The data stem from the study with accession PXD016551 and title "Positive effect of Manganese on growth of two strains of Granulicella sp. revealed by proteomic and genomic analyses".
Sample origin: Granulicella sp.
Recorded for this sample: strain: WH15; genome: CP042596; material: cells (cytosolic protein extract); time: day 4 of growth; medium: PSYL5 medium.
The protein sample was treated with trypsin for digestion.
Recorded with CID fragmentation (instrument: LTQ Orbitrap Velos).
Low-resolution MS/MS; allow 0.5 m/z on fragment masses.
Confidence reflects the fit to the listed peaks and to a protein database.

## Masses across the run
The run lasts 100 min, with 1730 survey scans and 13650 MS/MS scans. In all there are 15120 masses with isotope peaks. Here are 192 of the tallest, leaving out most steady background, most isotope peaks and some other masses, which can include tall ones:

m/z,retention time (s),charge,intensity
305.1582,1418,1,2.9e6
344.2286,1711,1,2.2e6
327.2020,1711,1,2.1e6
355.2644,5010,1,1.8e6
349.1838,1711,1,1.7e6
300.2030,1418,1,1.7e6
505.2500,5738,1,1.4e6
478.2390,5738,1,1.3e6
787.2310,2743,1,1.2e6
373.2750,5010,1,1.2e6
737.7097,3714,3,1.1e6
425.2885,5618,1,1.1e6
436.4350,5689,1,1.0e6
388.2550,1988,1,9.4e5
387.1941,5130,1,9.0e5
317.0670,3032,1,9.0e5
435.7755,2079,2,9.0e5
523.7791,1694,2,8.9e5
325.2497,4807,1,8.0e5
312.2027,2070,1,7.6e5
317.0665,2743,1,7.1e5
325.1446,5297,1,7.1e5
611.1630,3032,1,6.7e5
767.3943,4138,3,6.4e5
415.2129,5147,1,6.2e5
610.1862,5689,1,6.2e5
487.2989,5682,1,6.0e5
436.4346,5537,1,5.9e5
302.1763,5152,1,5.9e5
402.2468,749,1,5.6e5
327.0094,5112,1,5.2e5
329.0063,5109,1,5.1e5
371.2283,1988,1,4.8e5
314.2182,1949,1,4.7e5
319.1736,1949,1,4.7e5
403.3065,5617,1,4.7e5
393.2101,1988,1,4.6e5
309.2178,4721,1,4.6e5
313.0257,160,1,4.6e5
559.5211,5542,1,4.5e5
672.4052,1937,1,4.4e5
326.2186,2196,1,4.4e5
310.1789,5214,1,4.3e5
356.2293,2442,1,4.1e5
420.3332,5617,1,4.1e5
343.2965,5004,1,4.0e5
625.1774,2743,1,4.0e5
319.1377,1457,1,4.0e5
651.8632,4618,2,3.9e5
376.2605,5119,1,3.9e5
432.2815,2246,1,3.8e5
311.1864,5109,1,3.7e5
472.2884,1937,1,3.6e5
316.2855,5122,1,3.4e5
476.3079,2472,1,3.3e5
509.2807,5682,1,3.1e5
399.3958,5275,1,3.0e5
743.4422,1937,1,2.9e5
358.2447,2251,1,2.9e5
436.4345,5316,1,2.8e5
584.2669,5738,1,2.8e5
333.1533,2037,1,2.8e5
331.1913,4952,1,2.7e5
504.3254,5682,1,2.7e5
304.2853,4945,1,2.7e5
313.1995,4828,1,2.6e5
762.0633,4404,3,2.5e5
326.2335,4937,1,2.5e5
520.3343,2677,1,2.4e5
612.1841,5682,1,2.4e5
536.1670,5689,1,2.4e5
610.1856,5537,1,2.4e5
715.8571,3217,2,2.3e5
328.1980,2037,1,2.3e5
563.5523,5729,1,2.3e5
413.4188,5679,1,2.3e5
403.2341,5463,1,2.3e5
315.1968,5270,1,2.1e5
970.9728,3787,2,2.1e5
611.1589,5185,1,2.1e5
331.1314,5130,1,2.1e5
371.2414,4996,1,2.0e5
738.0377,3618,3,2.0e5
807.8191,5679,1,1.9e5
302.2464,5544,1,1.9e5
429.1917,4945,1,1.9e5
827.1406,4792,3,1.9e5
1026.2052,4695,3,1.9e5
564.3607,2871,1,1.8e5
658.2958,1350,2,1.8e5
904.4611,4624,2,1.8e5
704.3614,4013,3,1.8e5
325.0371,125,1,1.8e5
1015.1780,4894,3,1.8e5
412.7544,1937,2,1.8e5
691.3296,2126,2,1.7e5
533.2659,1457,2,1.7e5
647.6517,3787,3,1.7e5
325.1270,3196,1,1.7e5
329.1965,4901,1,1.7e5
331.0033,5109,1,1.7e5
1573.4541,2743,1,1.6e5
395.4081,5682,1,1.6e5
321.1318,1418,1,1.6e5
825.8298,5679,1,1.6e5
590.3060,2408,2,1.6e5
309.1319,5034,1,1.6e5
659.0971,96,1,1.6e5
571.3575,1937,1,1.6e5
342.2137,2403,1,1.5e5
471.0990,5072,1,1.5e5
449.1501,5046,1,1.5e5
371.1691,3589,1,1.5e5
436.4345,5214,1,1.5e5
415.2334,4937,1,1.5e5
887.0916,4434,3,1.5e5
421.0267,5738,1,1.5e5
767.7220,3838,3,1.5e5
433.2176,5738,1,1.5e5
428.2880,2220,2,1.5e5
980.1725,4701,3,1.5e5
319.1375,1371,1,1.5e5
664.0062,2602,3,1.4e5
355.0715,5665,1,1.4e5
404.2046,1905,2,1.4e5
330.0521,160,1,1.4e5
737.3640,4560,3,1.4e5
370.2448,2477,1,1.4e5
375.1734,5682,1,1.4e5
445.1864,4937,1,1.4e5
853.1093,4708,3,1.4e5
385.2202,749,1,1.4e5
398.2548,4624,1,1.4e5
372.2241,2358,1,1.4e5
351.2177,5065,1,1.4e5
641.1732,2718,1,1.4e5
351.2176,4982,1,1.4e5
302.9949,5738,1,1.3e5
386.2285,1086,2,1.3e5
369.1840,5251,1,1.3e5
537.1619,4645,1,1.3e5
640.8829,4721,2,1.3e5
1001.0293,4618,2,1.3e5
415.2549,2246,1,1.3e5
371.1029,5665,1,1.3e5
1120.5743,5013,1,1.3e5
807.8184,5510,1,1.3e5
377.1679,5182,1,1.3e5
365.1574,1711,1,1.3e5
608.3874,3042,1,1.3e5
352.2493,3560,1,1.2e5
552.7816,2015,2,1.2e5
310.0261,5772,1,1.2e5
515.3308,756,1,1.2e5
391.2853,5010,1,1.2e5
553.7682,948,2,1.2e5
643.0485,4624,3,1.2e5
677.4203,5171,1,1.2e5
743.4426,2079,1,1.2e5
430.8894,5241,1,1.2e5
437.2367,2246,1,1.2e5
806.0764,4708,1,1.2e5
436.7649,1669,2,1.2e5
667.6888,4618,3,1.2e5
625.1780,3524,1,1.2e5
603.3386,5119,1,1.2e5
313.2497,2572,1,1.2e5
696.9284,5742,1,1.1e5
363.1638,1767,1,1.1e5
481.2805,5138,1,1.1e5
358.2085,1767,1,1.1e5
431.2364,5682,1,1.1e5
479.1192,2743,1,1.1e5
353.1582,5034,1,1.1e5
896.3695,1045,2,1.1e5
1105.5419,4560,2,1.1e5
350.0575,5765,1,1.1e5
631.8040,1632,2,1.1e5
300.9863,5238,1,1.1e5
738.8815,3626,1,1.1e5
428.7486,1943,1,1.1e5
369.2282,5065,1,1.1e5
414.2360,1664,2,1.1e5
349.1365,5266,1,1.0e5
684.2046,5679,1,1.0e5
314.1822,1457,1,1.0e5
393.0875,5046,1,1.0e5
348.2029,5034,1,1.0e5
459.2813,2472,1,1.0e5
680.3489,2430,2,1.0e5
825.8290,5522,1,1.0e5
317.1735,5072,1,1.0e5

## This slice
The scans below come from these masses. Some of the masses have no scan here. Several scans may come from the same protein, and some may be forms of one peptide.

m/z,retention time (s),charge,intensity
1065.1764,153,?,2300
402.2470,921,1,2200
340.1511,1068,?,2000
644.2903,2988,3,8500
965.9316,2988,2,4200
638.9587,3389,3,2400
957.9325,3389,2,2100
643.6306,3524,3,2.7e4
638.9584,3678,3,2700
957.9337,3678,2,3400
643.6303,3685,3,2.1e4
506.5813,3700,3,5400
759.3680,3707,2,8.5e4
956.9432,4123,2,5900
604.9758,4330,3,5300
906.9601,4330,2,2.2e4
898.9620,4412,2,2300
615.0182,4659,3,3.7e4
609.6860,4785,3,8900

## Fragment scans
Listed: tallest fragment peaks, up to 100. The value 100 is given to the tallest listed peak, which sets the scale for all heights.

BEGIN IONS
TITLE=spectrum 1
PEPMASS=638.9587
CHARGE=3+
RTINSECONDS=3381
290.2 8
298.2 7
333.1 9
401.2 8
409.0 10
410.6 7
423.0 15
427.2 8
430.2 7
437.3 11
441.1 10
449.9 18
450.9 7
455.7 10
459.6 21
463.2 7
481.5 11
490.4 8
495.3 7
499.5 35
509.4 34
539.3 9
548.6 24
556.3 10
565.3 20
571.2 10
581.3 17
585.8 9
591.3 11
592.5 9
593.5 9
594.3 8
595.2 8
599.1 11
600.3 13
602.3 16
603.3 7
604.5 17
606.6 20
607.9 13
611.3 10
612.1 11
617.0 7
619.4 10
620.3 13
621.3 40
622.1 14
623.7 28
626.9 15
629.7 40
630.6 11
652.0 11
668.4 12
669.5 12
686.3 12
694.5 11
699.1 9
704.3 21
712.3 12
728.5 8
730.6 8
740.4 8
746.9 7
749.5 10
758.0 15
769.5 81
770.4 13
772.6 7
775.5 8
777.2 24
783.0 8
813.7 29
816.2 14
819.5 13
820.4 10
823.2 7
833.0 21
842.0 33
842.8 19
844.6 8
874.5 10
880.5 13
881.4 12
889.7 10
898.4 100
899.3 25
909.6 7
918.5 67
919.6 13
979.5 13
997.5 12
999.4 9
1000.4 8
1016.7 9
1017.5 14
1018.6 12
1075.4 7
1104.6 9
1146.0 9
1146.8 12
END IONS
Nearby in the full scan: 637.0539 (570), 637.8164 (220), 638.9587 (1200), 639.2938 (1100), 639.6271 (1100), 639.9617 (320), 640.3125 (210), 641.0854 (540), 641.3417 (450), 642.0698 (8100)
Call: TMETQLDVVEGM[Oxidation]QFDR
ID confidence: 0.99
Source protein: Chaperonin GroEL (groEL, A0A7W8E5M3, Granulicella aggregans)
Peaks accounted for: 290.2 (y2), 437.3 (y3), 565.3 (y4), 712.3 (y5), 769.5 (y6), 898.4 (y7), 997.5 (y8), 499.5 (y8²⁺), 606.6 (y10²⁺), 842.0 (y14²⁺), 463.2 (b4), 591.3 (b5), 704.3 (b6), 918.5 (b8), 1017.5 (b9), 509.4 (b9²⁺), 602.3 (b11²⁺), 490.4 (y8-H2O²⁺), 686.3 (b6-H2O), 770.4 (y6 isotope), 899.3 (y7 isotope), 919.6 (b8 isotope)

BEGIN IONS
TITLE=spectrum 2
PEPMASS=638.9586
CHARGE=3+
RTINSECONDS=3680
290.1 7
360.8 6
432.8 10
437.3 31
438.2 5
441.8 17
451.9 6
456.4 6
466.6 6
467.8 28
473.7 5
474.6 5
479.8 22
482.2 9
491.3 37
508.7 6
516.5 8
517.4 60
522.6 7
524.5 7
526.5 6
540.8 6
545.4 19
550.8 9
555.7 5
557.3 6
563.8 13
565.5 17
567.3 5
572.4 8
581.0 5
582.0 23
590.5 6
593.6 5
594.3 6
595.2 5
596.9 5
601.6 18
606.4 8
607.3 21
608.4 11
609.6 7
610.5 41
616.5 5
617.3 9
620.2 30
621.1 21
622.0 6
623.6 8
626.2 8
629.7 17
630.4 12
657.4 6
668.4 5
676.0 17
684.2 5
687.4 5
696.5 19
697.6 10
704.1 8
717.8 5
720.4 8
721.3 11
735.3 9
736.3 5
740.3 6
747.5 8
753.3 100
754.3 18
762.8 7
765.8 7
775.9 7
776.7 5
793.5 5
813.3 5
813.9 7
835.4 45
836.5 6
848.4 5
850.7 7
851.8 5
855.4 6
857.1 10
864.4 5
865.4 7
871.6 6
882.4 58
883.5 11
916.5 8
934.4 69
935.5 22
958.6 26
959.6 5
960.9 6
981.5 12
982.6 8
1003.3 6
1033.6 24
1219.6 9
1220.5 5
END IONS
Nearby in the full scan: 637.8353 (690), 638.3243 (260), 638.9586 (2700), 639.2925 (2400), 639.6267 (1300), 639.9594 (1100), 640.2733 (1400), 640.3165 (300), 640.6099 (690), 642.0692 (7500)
The same precursor as scan 1, but 5 min later. A modification may sit on another residue here, which would move the fragments between the two sites. Recurring here: that scan's y2, y3 and y4.
Call: TM[Oxidation]ETQLDVVEGMQFDR
ID confidence: 0.99
Source protein: Chaperonin GroEL (groEL, A0A7W8E5M3, Granulicella aggregans)
Peaks accounted for: 290.1 (y2), 437.3 (y3), 565.5 (y4), 696.5 (y5), 753.3 (y6), 882.4 (y7), 441.8 (y7²⁺), 981.5 (y8), 491.3 (y8²⁺), 540.8 (y9²⁺), 607.3 (b5), 720.4 (b6), 835.4 (b7), 934.4 (b8), 467.8 (b8²⁺), 1033.6 (b9), 517.4 (b9²⁺), 582.0 (b10²⁺), 1219.6 (b11), 610.5 (b11²⁺), 676.0 (b12²⁺), 864.4 (y7-H2O), 865.4 (y7-NH3), 916.5 (b8-H2O), 438.2 (y3 isotope), 697.6 (y5 isotope), 754.3 (y6 isotope), 836.5 (b7 isotope), 883.5 (y7 isotope), 935.5 (b8 isotope), 982.6 (y8 isotope), 1220.5 (b11 isotope)

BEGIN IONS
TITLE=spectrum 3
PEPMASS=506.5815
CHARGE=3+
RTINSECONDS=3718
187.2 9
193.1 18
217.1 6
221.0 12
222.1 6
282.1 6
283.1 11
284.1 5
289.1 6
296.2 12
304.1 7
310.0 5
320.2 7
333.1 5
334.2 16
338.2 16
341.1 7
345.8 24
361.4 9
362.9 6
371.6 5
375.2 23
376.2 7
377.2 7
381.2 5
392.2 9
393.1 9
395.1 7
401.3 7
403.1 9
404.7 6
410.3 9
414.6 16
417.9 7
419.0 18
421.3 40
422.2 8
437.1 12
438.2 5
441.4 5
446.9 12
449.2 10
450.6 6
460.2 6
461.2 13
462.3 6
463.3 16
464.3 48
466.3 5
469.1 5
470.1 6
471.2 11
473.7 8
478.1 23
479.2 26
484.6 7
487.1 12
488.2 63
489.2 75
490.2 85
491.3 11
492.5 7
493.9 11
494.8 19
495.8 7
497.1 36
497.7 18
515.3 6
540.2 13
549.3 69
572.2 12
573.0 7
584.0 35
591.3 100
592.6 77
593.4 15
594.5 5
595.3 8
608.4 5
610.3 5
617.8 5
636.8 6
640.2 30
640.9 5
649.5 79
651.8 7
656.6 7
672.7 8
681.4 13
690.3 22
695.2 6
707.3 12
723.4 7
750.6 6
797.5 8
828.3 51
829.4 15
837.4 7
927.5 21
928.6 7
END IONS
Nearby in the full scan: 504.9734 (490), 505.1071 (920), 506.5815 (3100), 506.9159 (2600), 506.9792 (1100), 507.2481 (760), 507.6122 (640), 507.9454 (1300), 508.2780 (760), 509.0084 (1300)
Call: GYLSPYFVTDAER
ID confidence: 0.99
Source protein: Chaperonin GroEL (groEL, A0A7W8E5M3, Granulicella aggregans)
Peaks accounted for: 304.1 (y2), 375.2 (y3), 490.2 (y4), 591.3 (y5), 296.2 (y5²⁺), 690.3 (y6), 345.8 (y6²⁺), 837.4 (y7), 549.3 (y9²⁺), 592.6 (y10²⁺), 649.5 (y11²⁺), 334.2 (b3), 421.3 (b4), 681.4 (b6), 828.3 (b7), 927.5 (b8), 464.3 (b8²⁺), 572.2 (b10²⁺), 193.1 (a2), 376.2 (y3 isotope), 422.2 (b4 isotope), 491.3 (y4 isotope), 829.4 (b7 isotope), 928.6 (b8 isotope)

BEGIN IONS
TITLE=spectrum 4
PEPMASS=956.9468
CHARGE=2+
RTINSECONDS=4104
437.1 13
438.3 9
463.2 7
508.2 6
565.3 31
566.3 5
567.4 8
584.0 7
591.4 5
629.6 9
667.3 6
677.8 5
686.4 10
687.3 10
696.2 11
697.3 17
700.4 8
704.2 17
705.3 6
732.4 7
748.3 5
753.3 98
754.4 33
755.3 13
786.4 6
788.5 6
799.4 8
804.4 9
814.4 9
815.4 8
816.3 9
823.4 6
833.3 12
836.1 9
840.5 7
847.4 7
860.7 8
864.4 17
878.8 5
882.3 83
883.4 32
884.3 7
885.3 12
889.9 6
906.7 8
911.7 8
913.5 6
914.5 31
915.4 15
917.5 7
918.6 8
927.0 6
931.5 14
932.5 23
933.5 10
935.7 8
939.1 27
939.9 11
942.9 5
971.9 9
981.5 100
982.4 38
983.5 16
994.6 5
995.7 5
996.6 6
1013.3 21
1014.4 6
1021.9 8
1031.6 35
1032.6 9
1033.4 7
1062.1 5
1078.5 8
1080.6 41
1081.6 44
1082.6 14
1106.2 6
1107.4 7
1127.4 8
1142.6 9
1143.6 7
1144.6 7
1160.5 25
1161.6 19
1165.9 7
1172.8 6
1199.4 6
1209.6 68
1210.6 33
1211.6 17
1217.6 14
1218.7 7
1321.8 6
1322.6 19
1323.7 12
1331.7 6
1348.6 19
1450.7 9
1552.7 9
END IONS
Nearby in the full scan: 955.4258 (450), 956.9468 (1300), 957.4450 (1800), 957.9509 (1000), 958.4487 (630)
Call: not identified

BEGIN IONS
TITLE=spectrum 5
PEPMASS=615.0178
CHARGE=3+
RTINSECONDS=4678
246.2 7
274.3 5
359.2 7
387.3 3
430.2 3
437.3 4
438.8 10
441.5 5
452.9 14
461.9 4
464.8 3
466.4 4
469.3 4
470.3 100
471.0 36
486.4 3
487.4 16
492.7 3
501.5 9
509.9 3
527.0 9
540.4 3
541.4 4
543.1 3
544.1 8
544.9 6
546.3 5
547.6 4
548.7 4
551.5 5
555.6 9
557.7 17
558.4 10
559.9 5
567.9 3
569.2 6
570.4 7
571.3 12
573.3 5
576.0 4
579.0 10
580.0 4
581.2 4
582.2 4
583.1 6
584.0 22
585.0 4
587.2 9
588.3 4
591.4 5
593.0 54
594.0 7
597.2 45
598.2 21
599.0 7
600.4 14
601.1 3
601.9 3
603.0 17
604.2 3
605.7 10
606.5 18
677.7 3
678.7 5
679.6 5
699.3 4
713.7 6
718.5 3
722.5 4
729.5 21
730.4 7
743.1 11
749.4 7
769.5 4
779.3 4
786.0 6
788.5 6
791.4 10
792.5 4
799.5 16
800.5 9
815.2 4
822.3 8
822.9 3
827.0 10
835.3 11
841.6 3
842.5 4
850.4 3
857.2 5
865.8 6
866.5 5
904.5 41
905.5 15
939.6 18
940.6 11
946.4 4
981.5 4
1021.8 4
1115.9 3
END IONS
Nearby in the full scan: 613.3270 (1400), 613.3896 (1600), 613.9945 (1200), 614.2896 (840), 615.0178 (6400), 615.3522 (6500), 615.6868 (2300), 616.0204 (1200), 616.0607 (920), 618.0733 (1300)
Call: ISSM[Oxidation]KDLLPLLEQIAR
ID confidence: 0.99
Source protein: Chaperonin GroEL (groEL, A0A7W8E5M3, Granulicella aggregans)
Peaks accounted for: 246.2 (y2), 359.2 (y3), 487.4 (y4), 729.5 (y6), 842.5 (y7), 939.6 (y8), 470.3 (y8²⁺), 527.0 (y9²⁺), 822.3 (y14²⁺), 791.4 (b7), 904.5 (b8), 452.9 (b8²⁺), 501.5 (b9²⁺), 557.7 (b10²⁺), 743.1 (b13²⁺), 799.5 (b14²⁺), 835.3 (b15²⁺), 469.3 (y4-H2O), 546.3 (b5-NH3), 730.4 (y6 isotope), 792.5 (b7 isotope), 905.5 (b8 isotope), 940.6 (y8 isotope)

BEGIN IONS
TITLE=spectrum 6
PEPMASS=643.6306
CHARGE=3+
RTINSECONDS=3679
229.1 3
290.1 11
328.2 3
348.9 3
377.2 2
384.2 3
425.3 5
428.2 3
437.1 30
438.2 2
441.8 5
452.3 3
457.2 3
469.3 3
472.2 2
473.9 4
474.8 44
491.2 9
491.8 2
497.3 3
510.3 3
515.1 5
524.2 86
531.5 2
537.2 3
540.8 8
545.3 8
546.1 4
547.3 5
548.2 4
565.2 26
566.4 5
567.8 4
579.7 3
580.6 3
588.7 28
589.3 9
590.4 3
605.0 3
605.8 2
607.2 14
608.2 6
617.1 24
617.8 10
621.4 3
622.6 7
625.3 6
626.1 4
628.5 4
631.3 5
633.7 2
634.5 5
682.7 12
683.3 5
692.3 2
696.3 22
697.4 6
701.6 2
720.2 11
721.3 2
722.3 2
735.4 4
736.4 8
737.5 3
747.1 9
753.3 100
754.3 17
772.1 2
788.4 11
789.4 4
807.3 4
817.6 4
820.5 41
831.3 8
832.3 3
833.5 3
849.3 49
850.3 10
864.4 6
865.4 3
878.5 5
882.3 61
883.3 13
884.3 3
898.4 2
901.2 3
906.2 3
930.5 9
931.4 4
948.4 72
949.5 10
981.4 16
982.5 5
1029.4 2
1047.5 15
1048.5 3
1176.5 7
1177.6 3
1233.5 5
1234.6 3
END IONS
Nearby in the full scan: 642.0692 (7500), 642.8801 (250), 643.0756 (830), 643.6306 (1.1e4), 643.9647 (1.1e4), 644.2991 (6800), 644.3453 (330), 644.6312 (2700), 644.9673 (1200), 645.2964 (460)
Call: no confident match

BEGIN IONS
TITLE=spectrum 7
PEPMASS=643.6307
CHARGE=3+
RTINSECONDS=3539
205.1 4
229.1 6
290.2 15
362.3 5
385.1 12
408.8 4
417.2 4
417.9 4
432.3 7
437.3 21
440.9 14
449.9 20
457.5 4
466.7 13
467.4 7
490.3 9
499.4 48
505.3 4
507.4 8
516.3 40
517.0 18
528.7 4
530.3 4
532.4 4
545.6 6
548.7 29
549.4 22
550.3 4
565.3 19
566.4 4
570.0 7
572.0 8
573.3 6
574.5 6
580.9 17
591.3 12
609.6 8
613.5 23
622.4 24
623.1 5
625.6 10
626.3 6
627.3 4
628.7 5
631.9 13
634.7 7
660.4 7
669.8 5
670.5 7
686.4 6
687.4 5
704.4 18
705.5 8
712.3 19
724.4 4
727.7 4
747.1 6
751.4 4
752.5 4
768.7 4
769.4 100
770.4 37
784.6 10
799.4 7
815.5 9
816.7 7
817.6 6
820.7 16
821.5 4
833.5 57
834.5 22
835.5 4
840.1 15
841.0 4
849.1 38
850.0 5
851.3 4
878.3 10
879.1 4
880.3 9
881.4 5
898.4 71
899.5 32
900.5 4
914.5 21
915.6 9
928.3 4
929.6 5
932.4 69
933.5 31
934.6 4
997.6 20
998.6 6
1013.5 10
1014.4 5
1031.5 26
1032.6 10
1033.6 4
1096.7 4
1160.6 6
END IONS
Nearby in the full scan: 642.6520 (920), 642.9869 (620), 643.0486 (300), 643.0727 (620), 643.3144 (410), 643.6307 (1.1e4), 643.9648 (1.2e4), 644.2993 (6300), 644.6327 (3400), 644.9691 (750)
Call: no confident match

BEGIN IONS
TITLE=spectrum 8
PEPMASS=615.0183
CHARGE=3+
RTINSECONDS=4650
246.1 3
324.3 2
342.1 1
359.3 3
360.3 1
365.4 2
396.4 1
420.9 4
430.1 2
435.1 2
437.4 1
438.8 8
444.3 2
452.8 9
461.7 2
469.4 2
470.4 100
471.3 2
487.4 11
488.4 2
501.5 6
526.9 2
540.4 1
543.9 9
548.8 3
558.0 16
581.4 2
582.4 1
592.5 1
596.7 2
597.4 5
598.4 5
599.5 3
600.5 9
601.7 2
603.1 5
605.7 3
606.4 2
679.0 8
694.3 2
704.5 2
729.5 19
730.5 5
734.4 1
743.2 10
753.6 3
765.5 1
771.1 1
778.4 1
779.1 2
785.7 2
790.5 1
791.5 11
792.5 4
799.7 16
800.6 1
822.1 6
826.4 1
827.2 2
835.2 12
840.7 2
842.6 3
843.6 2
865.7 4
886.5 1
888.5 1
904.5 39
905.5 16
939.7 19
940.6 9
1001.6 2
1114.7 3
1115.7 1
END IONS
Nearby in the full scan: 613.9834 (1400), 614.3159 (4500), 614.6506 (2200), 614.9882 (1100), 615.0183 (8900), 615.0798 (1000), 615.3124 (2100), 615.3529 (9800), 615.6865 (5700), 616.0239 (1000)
The same precursor as scan 5 and at about the same time. The peaks in common include that scan's y3, y4, y6, y7, y8, y8²⁺, y9²⁺ and y14²⁺.
Call: ISSM[Oxidation]KDLLPLLEQIAR
ID confidence: 0.99
Source protein: Chaperonin GroEL (groEL, A0A7W8E5M3, Granulicella aggregans)
Peaks accounted for: 246.1 (y2), 359.3 (y3), 487.4 (y4), 729.5 (y6), 842.6 (y7), 939.7 (y8), 470.4 (y8²⁺), 526.9 (y9²⁺), 822.1 (y14²⁺), 865.7 (y15²⁺), 791.5 (b7), 904.5 (b8), 452.8 (b8²⁺), 501.5 (b9²⁺), 1114.7 (b10), 558.0 (b10²⁺), 679.0 (b12²⁺), 743.2 (b13²⁺), 799.7 (b14²⁺), 835.2 (b15²⁺), 598.4 (y5-H2O), 488.4 (y4 isotope), 730.5 (y6 isotope), 792.5 (b7 isotope), 843.6 (y7 isotope), 905.5 (b8 isotope), 940.6 (y8 isotope), 1115.7 (b10 isotope)

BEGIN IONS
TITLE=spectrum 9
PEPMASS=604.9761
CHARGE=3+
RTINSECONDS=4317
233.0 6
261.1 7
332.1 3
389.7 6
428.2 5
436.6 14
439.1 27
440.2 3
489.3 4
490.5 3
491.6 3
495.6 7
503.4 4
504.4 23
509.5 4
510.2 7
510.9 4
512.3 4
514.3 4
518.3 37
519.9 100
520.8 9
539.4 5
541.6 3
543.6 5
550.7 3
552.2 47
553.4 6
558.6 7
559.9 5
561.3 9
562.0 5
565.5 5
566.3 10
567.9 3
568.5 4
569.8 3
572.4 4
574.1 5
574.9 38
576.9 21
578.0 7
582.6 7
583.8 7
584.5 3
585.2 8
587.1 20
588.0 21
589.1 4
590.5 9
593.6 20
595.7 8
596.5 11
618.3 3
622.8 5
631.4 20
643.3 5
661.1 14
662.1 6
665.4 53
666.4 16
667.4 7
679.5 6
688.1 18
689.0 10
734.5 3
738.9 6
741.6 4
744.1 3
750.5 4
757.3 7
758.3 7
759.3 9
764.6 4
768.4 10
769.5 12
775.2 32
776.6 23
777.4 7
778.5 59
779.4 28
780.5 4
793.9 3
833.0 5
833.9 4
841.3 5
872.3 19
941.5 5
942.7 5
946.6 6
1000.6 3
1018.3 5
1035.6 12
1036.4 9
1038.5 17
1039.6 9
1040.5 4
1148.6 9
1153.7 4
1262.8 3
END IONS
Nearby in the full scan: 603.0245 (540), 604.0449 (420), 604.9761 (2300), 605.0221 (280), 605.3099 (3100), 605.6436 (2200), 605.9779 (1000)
Call: M[Oxidation]EAALENPYILIYEK
ID confidence: 0.99
Source protein: Chaperonin GroEL (groEL, A0A7W8E5M3, Granulicella aggregans)
Peaks accounted for: 439.1 (y3), 552.2 (y4), 665.4 (y5), 778.5 (y6), 941.5 (y7), 1038.5 (y8), 519.9 (y8²⁺), 576.9 (y9²⁺), 661.1 (b6), 775.2 (b7), 872.3 (b8), 436.6 (b8²⁺), 518.3 (b9²⁺), 1148.6 (b10), 574.9 (b10²⁺), 631.4 (b11²⁺), 688.1 (b12²⁺), 757.3 (b7-H2O), 440.2 (y3 isotope), 553.4 (y4 isotope), 662.1 (b6 isotope), 666.4 (y5 isotope), 779.4 (y6 isotope), 1039.6 (y8 isotope)

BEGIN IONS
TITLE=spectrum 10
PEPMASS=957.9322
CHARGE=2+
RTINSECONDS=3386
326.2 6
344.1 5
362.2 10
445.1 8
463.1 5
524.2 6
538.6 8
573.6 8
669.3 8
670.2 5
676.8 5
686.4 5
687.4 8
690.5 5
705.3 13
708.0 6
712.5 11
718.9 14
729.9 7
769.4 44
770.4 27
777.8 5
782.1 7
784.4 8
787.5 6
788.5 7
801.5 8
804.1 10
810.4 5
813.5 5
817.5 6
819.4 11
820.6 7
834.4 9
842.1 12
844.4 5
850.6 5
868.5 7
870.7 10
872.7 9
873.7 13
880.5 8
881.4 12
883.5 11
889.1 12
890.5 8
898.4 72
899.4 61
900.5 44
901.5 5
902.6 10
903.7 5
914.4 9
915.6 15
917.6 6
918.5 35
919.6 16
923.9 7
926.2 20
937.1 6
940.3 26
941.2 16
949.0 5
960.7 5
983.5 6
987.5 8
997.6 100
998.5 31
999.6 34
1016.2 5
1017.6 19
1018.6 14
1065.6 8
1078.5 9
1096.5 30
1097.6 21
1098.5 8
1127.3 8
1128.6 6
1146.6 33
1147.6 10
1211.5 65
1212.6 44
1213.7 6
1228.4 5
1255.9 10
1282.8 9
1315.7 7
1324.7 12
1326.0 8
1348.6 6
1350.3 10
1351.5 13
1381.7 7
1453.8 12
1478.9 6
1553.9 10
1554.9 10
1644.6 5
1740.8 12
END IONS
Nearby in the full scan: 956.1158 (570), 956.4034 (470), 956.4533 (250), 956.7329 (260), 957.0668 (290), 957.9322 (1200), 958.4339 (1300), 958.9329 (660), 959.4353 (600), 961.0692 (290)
The same neutral mass as scan 1, in a different charge state and at about the same time. Shared peaks include that scan's b4, b8, b9, y5, y6, y7, y8 and y14²⁺.
Call: TMETQLDVVEGM[Oxidation]QFDR
ID confidence: 0.99
Source protein: Chaperonin GroEL (groEL, A0A7W8E5M3, Granulicella aggregans)
Peaks accounted for: 712.5 (y5), 769.4 (y6), 898.4 (y7), 997.6 (y8), 1096.5 (y9), 1211.5 (y10), 1324.7 (y11), 1553.9 (y13), 842.1 (y14²⁺), 362.2 (b3), 463.1 (b4), 819.4 (b7), 918.5 (b8), 1017.6 (b9), 1146.6 (b10), 1740.8 (b15), 880.5 (y7-H2O), 881.4 (y7-NH3), 1078.5 (y9-H2O), 344.1 (b3-H2O), 445.1 (b4-H2O), 686.4 (b6-H2O), 687.4 (b6-NH3), 801.5 (b7-H2O), 999.6 (b9-H2O), 1128.6 (b10-H2O), 949.0 (precursor-H2O²⁺), 770.4 (y6 isotope), 820.6 (b7 isotope), 919.6 (b8 isotope), 998.5 (y8 isotope), 1018.6 (b9 isotope), 1097.6 (y9 isotope), 1147.6 (b10 isotope), 1212.6 (y10 isotope), 1554.9 (y13 isotope)

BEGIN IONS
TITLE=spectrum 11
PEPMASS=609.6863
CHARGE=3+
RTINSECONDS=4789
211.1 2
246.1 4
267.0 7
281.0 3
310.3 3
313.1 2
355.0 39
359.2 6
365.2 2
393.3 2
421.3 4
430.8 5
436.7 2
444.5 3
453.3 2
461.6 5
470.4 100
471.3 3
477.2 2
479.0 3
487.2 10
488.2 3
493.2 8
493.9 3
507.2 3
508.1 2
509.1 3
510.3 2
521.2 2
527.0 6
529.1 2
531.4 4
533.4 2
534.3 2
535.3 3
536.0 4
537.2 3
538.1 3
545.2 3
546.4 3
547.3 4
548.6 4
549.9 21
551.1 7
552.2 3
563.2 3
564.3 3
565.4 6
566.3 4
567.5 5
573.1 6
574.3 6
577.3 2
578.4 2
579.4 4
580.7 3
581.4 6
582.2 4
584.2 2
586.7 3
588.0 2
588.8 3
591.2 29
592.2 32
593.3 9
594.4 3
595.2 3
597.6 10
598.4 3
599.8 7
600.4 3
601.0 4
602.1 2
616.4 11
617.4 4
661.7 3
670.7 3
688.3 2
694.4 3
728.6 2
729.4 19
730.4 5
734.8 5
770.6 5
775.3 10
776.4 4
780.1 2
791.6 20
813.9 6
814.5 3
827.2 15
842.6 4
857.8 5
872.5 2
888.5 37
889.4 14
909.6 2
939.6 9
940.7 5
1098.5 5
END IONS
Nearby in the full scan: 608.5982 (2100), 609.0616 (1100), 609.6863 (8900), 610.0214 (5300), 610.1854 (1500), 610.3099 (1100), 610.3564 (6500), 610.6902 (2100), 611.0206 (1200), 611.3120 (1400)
Compared with scan 5, the neutral mass is about 15.99 Da lighter. The peaks in common include scan 5's y2, y3, y4, y6, y7, y8 and y8²⁺. Shifted by that mass, divided by the ion's charge: scan 5's b7 to 775.3, b8 to 888.5, b10²⁺ to 549.9, b14²⁺ to 791.6, b15²⁺ to 827.2.
Call: ISSMKDLLPLLEQIAR
ID confidence: 0.99
Source protein: Chaperonin GroEL (groEL, A0A7W8E5M3, Granulicella aggregans)
Peaks accounted for: 246.1 (y2), 359.2 (y3), 487.2 (y4), 616.4 (y5), 729.4 (y6), 842.6 (y7), 939.6 (y8), 470.4 (y8²⁺), 547.3 (b5), 775.3 (b7), 888.5 (b8), 549.9 (b10²⁺), 791.6 (b14²⁺), 827.2 (b15²⁺), 597.6 (b11-H2O²⁺), 488.2 (y4 isotope), 617.4 (y5 isotope), 730.4 (y6 isotope), 776.4 (b7 isotope), 889.4 (b8 isotope), 940.7 (y8 isotope)

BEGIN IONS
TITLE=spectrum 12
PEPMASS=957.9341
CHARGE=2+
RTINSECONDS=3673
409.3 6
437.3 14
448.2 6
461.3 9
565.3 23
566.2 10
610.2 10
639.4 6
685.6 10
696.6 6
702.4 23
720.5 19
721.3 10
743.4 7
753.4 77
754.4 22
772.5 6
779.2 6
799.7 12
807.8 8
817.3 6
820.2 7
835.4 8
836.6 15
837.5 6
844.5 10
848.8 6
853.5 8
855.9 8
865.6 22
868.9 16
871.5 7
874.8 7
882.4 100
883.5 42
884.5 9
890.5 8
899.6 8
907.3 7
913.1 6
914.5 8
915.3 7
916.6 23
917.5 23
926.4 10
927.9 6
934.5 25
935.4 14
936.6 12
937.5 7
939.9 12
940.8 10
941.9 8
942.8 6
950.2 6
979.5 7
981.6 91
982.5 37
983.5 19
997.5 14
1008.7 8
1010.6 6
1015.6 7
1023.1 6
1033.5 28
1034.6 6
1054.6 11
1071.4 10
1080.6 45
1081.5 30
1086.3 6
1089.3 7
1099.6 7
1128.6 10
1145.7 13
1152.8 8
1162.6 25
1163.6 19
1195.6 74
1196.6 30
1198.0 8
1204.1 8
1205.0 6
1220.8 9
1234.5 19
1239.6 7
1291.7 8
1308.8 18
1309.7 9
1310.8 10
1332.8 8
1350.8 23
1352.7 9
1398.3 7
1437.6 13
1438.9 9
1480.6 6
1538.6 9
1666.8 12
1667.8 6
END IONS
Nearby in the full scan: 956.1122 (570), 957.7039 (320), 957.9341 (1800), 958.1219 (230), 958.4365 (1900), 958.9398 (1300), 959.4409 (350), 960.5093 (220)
Same neutral mass as scan 2, in a different charge state and at about the same time. The peaks in common include that scan's b7, b8, b9, y3, y4, y6, y7 and y8.
Call: TM[Oxidation]ETQLDVVEGMQFDR
ID confidence: 0.99
Source protein: Chaperonin GroEL (groEL, A0A7W8E5M3, Granulicella aggregans)
Peaks accounted for: 437.3 (y3), 565.3 (y4), 753.4 (y6), 882.4 (y7), 981.6 (y8), 1080.6 (y9), 1195.6 (y10), 1308.8 (y11), 1666.8 (y14), 720.5 (b6), 835.4 (b7), 934.5 (b8), 1033.5 (b9), 1162.6 (b10), 1350.8 (b12), 1291.7 (y11-NH3), 461.3 (b4-H2O), 702.4 (b6-H2O), 817.3 (b7-H2O), 1015.6 (b9-H2O), 566.2 (y4 isotope), 721.3 (b6 isotope), 754.4 (y6 isotope), 883.5 (y7 isotope), 935.4 (b8 isotope), 982.5 (y8 isotope), 1034.6 (b9 isotope), 1081.5 (y9 isotope), 1163.6 (b10 isotope), 1196.6 (y10 isotope), 1309.7 (y11 isotope), 1667.8 (y14 isotope)

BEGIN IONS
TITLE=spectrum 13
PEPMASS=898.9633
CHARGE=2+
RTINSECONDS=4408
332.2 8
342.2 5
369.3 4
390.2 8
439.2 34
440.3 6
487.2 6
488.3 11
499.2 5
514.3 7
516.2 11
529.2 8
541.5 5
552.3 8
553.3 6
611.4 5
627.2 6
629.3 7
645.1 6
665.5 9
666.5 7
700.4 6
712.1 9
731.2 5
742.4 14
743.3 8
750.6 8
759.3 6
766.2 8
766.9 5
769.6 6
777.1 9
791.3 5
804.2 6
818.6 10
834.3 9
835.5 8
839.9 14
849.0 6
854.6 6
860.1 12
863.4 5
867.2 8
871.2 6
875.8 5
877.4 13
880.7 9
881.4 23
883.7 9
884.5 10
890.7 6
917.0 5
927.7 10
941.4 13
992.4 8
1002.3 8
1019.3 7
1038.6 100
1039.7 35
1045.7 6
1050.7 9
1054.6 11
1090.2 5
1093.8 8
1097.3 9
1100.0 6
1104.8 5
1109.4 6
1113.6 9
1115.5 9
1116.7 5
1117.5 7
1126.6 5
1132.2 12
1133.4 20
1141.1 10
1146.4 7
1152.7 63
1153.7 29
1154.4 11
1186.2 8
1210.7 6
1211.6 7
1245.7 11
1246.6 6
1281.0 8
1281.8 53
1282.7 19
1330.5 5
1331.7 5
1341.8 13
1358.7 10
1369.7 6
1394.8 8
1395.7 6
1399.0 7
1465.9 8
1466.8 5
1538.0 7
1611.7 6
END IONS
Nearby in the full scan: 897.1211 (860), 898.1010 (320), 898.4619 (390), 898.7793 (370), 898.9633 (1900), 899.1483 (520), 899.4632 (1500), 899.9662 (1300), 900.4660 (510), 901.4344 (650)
Relative to scan 9, the neutral mass is about 15.99 Da lighter. Shared peaks include that scan's y3, y4, y5, y7 and y8. Shifted by that mass: that scan's b7 to 759.3.
Call: MEAALENPYILIYEK
ID confidence: 0.99
Source protein: Chaperonin GroEL (groEL, A0A7W8E5M3, Granulicella aggregans)
Peaks accounted for: 439.2 (y3), 552.3 (y4), 665.5 (y5), 941.4 (y7), 1038.6 (y8), 1152.7 (y9), 1281.8 (y10), 1394.8 (y11), 1465.9 (y12), 332.2 (b3), 516.2 (b5), 759.3 (b7), 1019.3 (b9), 1245.7 (b11), 1358.7 (b12), 742.4 (b7-NH3), 1115.5 (b10-NH3), 1341.8 (b12-NH3), 488.3 (a5), 440.3 (y3 isotope), 743.3 (b7-NH3 isotope), 1039.7 (y8 isotope), 1153.7 (y9 isotope), 1246.6 (b11 isotope), 1282.7 (y10 isotope), 1395.7 (y11 isotope), 1466.8 (y12 isotope)

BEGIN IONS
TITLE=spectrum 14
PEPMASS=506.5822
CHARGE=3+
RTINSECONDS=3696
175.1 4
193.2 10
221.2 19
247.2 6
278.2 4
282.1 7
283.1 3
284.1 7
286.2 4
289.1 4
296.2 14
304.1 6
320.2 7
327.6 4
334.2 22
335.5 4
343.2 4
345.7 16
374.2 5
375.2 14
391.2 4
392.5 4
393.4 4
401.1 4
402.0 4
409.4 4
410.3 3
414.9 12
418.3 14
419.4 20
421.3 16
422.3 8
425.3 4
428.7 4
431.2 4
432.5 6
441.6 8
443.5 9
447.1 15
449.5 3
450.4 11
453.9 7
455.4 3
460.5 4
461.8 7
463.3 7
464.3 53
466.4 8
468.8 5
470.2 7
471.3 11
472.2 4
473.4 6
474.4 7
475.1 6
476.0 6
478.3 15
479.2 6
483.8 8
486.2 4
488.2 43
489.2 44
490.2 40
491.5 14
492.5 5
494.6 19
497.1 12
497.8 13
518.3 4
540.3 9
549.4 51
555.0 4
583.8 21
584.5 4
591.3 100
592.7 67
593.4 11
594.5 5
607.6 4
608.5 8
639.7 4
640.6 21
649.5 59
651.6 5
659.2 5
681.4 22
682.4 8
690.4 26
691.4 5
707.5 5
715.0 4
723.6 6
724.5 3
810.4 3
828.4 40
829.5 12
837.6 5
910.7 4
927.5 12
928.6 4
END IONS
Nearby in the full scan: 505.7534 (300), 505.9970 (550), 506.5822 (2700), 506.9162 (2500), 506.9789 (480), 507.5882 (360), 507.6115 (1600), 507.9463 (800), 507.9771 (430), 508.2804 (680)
The same precursor as scan 3 and at about the same time. Recurring here: scan 3's y4, y5, y5²⁺, y6, y6²⁺, y9²⁺, y10²⁺ and y11²⁺.
Call: GYLSPYFVTDAER
ID confidence: 0.99
Source protein: Chaperonin GroEL (groEL, A0A7W8E5M3, Granulicella aggregans)
Peaks accounted for: 175.1 (y1), 304.1 (y2), 375.2 (y3), 490.2 (y4), 591.3 (y5), 296.2 (y5²⁺), 690.4 (y6), 345.7 (y6²⁺), 419.4 (y7²⁺), 549.4 (y9²⁺), 592.7 (y10²⁺), 649.5 (y11²⁺), 221.2 (b2), 334.2 (b3), 421.3 (b4), 518.3 (b5), 681.4 (b6), 828.4 (b7), 414.9 (b7²⁺), 927.5 (b8), 464.3 (b8²⁺), 286.2 (y2-H2O), 540.3 (y9-H2O²⁺), 583.8 (y10-H2O²⁺), 193.2 (a2), 682.4 (b6 isotope), 691.4 (y6 isotope), 829.5 (b7 isotope), 928.6 (b8 isotope)

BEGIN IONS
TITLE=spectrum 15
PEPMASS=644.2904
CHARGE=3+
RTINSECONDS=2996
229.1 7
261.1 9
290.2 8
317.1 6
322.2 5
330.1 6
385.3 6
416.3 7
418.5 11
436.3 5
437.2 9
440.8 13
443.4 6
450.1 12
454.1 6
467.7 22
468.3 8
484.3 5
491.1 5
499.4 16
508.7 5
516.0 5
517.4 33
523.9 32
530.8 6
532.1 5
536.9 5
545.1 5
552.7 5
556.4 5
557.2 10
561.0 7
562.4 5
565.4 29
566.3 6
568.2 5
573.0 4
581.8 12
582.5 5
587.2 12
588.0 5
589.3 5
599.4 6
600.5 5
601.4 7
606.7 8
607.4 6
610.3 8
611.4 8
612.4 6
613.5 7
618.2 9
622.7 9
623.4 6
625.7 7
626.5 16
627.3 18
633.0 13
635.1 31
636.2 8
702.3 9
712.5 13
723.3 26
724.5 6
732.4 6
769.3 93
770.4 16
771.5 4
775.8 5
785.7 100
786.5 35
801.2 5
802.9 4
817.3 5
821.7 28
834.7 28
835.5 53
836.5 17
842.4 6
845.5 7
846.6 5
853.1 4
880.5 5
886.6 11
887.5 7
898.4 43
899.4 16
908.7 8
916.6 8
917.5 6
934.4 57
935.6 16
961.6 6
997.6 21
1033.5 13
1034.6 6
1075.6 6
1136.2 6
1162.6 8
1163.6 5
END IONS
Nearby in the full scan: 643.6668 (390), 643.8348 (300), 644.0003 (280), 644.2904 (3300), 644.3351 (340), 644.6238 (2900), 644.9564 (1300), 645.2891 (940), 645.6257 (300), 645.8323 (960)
Against scan 1, the neutral mass is about 16.00 Da heavier. Shared peaks include that scan's y3, y4, y5, y6, y7, y8, y8²⁺ and y10²⁺. Shifted by that mass, divided by the ion's charge: scan 1's b5 to 607.4, b8 to 934.4, b9 to 1033.5, b9²⁺ to 517.4, b11²⁺ to 610.3.
Call: TM[Oxidation]ETQLDVVEGM[Oxidation]QFDR
ID confidence: 0.99
Source protein: Chaperonin GroEL (groEL, A0A7W8E5M3, Granulicella aggregans)
Peaks accounted for: 290.2 (y2), 437.2 (y3), 565.4 (y4), 712.5 (y5), 769.3 (y6), 898.4 (y7), 450.1 (y7²⁺), 997.6 (y8), 499.4 (y8²⁺), 606.7 (y10²⁺), 607.4 (b5), 835.5 (b7), 934.4 (b8), 467.7 (b8²⁺), 1033.5 (b9), 517.4 (b9²⁺), 1162.6 (b10), 581.8 (b10²⁺), 610.3 (b11²⁺), 821.7 (b14²⁺), 702.3 (b6-H2O), 566.3 (y4 isotope), 770.4 (y6 isotope), 836.5 (b7 isotope), 899.4 (y7 isotope), 1034.6 (b9 isotope), 1163.6 (b10 isotope)

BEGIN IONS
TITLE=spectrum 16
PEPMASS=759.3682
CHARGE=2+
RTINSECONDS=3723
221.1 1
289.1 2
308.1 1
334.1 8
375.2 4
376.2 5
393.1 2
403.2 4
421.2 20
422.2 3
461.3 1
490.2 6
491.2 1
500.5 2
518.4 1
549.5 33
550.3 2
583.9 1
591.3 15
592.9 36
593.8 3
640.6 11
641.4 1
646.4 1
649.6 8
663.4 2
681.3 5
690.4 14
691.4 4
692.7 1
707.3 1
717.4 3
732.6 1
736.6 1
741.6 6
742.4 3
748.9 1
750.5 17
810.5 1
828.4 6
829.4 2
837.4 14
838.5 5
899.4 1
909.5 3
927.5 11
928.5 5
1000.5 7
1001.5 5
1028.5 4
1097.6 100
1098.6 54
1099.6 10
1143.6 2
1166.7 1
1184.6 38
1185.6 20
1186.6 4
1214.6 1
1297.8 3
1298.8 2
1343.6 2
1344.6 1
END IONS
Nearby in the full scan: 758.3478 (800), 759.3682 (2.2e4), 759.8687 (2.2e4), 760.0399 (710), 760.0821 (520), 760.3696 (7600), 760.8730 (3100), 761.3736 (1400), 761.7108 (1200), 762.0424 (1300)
The same neutral mass as scan 3, in a different charge state and at about the same time. Recurring here: that scan's y3, y4, y5, y6, y7, y9²⁺, y10²⁺ and y11²⁺.
Call: GYLSPYFVTDAER
ID confidence: 0.99
Source protein: Chaperonin GroEL (groEL, A0A7W8E5M3, Granulicella aggregans)
Peaks accounted for: 375.2 (y3), 490.2 (y4), 591.3 (y5), 690.4 (y6), 837.4 (y7), 1097.6 (y9), 549.5 (y9²⁺), 1184.6 (y10), 592.9 (y10²⁺), 1297.8 (y11), 649.6 (y11²⁺), 221.1 (b2), 334.1 (b3), 421.2 (b4), 681.3 (b6), 828.4 (b7), 927.5 (b8), 1028.5 (b9), 1143.6 (b10), 1343.6 (b12), 640.6 (y11-H2O²⁺), 403.2 (b4-H2O), 663.4 (b6-H2O), 909.5 (b8-H2O), 393.1 (a4), 750.5 (precursor-H2O²⁺), 422.2 (b4 isotope), 491.2 (y4 isotope), 691.4 (y6 isotope), 829.4 (b7 isotope), 838.5 (y7 isotope), 928.5 (b8 isotope), 1098.6 (y9 isotope), 1185.6 (y10 isotope), 1298.8 (y11 isotope), 1344.6 (b12 isotope)

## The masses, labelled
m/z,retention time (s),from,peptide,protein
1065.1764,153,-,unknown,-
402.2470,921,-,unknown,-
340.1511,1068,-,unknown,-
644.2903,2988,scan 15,TM[Oxidation]ETQLDVVEGM[Oxidation]QFDR,groEL
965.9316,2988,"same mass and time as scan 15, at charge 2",TM[Oxidation]ETQLDVVEGM[Oxidation]QFDR,groEL
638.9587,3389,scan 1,TMETQLDVVEGM[Oxidation]QFDR,groEL
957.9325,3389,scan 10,TMETQLDVVEGM[Oxidation]QFDR,groEL
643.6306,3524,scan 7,unknown,-
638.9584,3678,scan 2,TM[Oxidation]ETQLDVVEGMQFDR,groEL
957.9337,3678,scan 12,TM[Oxidation]ETQLDVVEGMQFDR,groEL
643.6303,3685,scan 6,unknown,-
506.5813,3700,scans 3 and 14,GYLSPYFVTDAER,groEL
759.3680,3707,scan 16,GYLSPYFVTDAER,groEL
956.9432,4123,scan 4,unknown,-
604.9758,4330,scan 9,M[Oxidation]EAALENPYILIYEK,groEL
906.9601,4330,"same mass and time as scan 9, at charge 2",M[Oxidation]EAALENPYILIYEK,groEL
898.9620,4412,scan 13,MEAALENPYILIYEK,groEL
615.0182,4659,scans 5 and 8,ISSM[Oxidation]KDLLPLLEQIAR,groEL
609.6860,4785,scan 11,ISSMKDLLPLLEQIAR,groEL

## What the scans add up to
- Scans 1, 2, 3, 5, 8, 9, 10, 11, 12, 13, 14, 15 and 16: 4 peptides of Chaperonin GroEL (groEL, A0A7W8E5M3, Granulicella aggregans). These scans cover residues 191-234 and 236-251 of its 557 residues.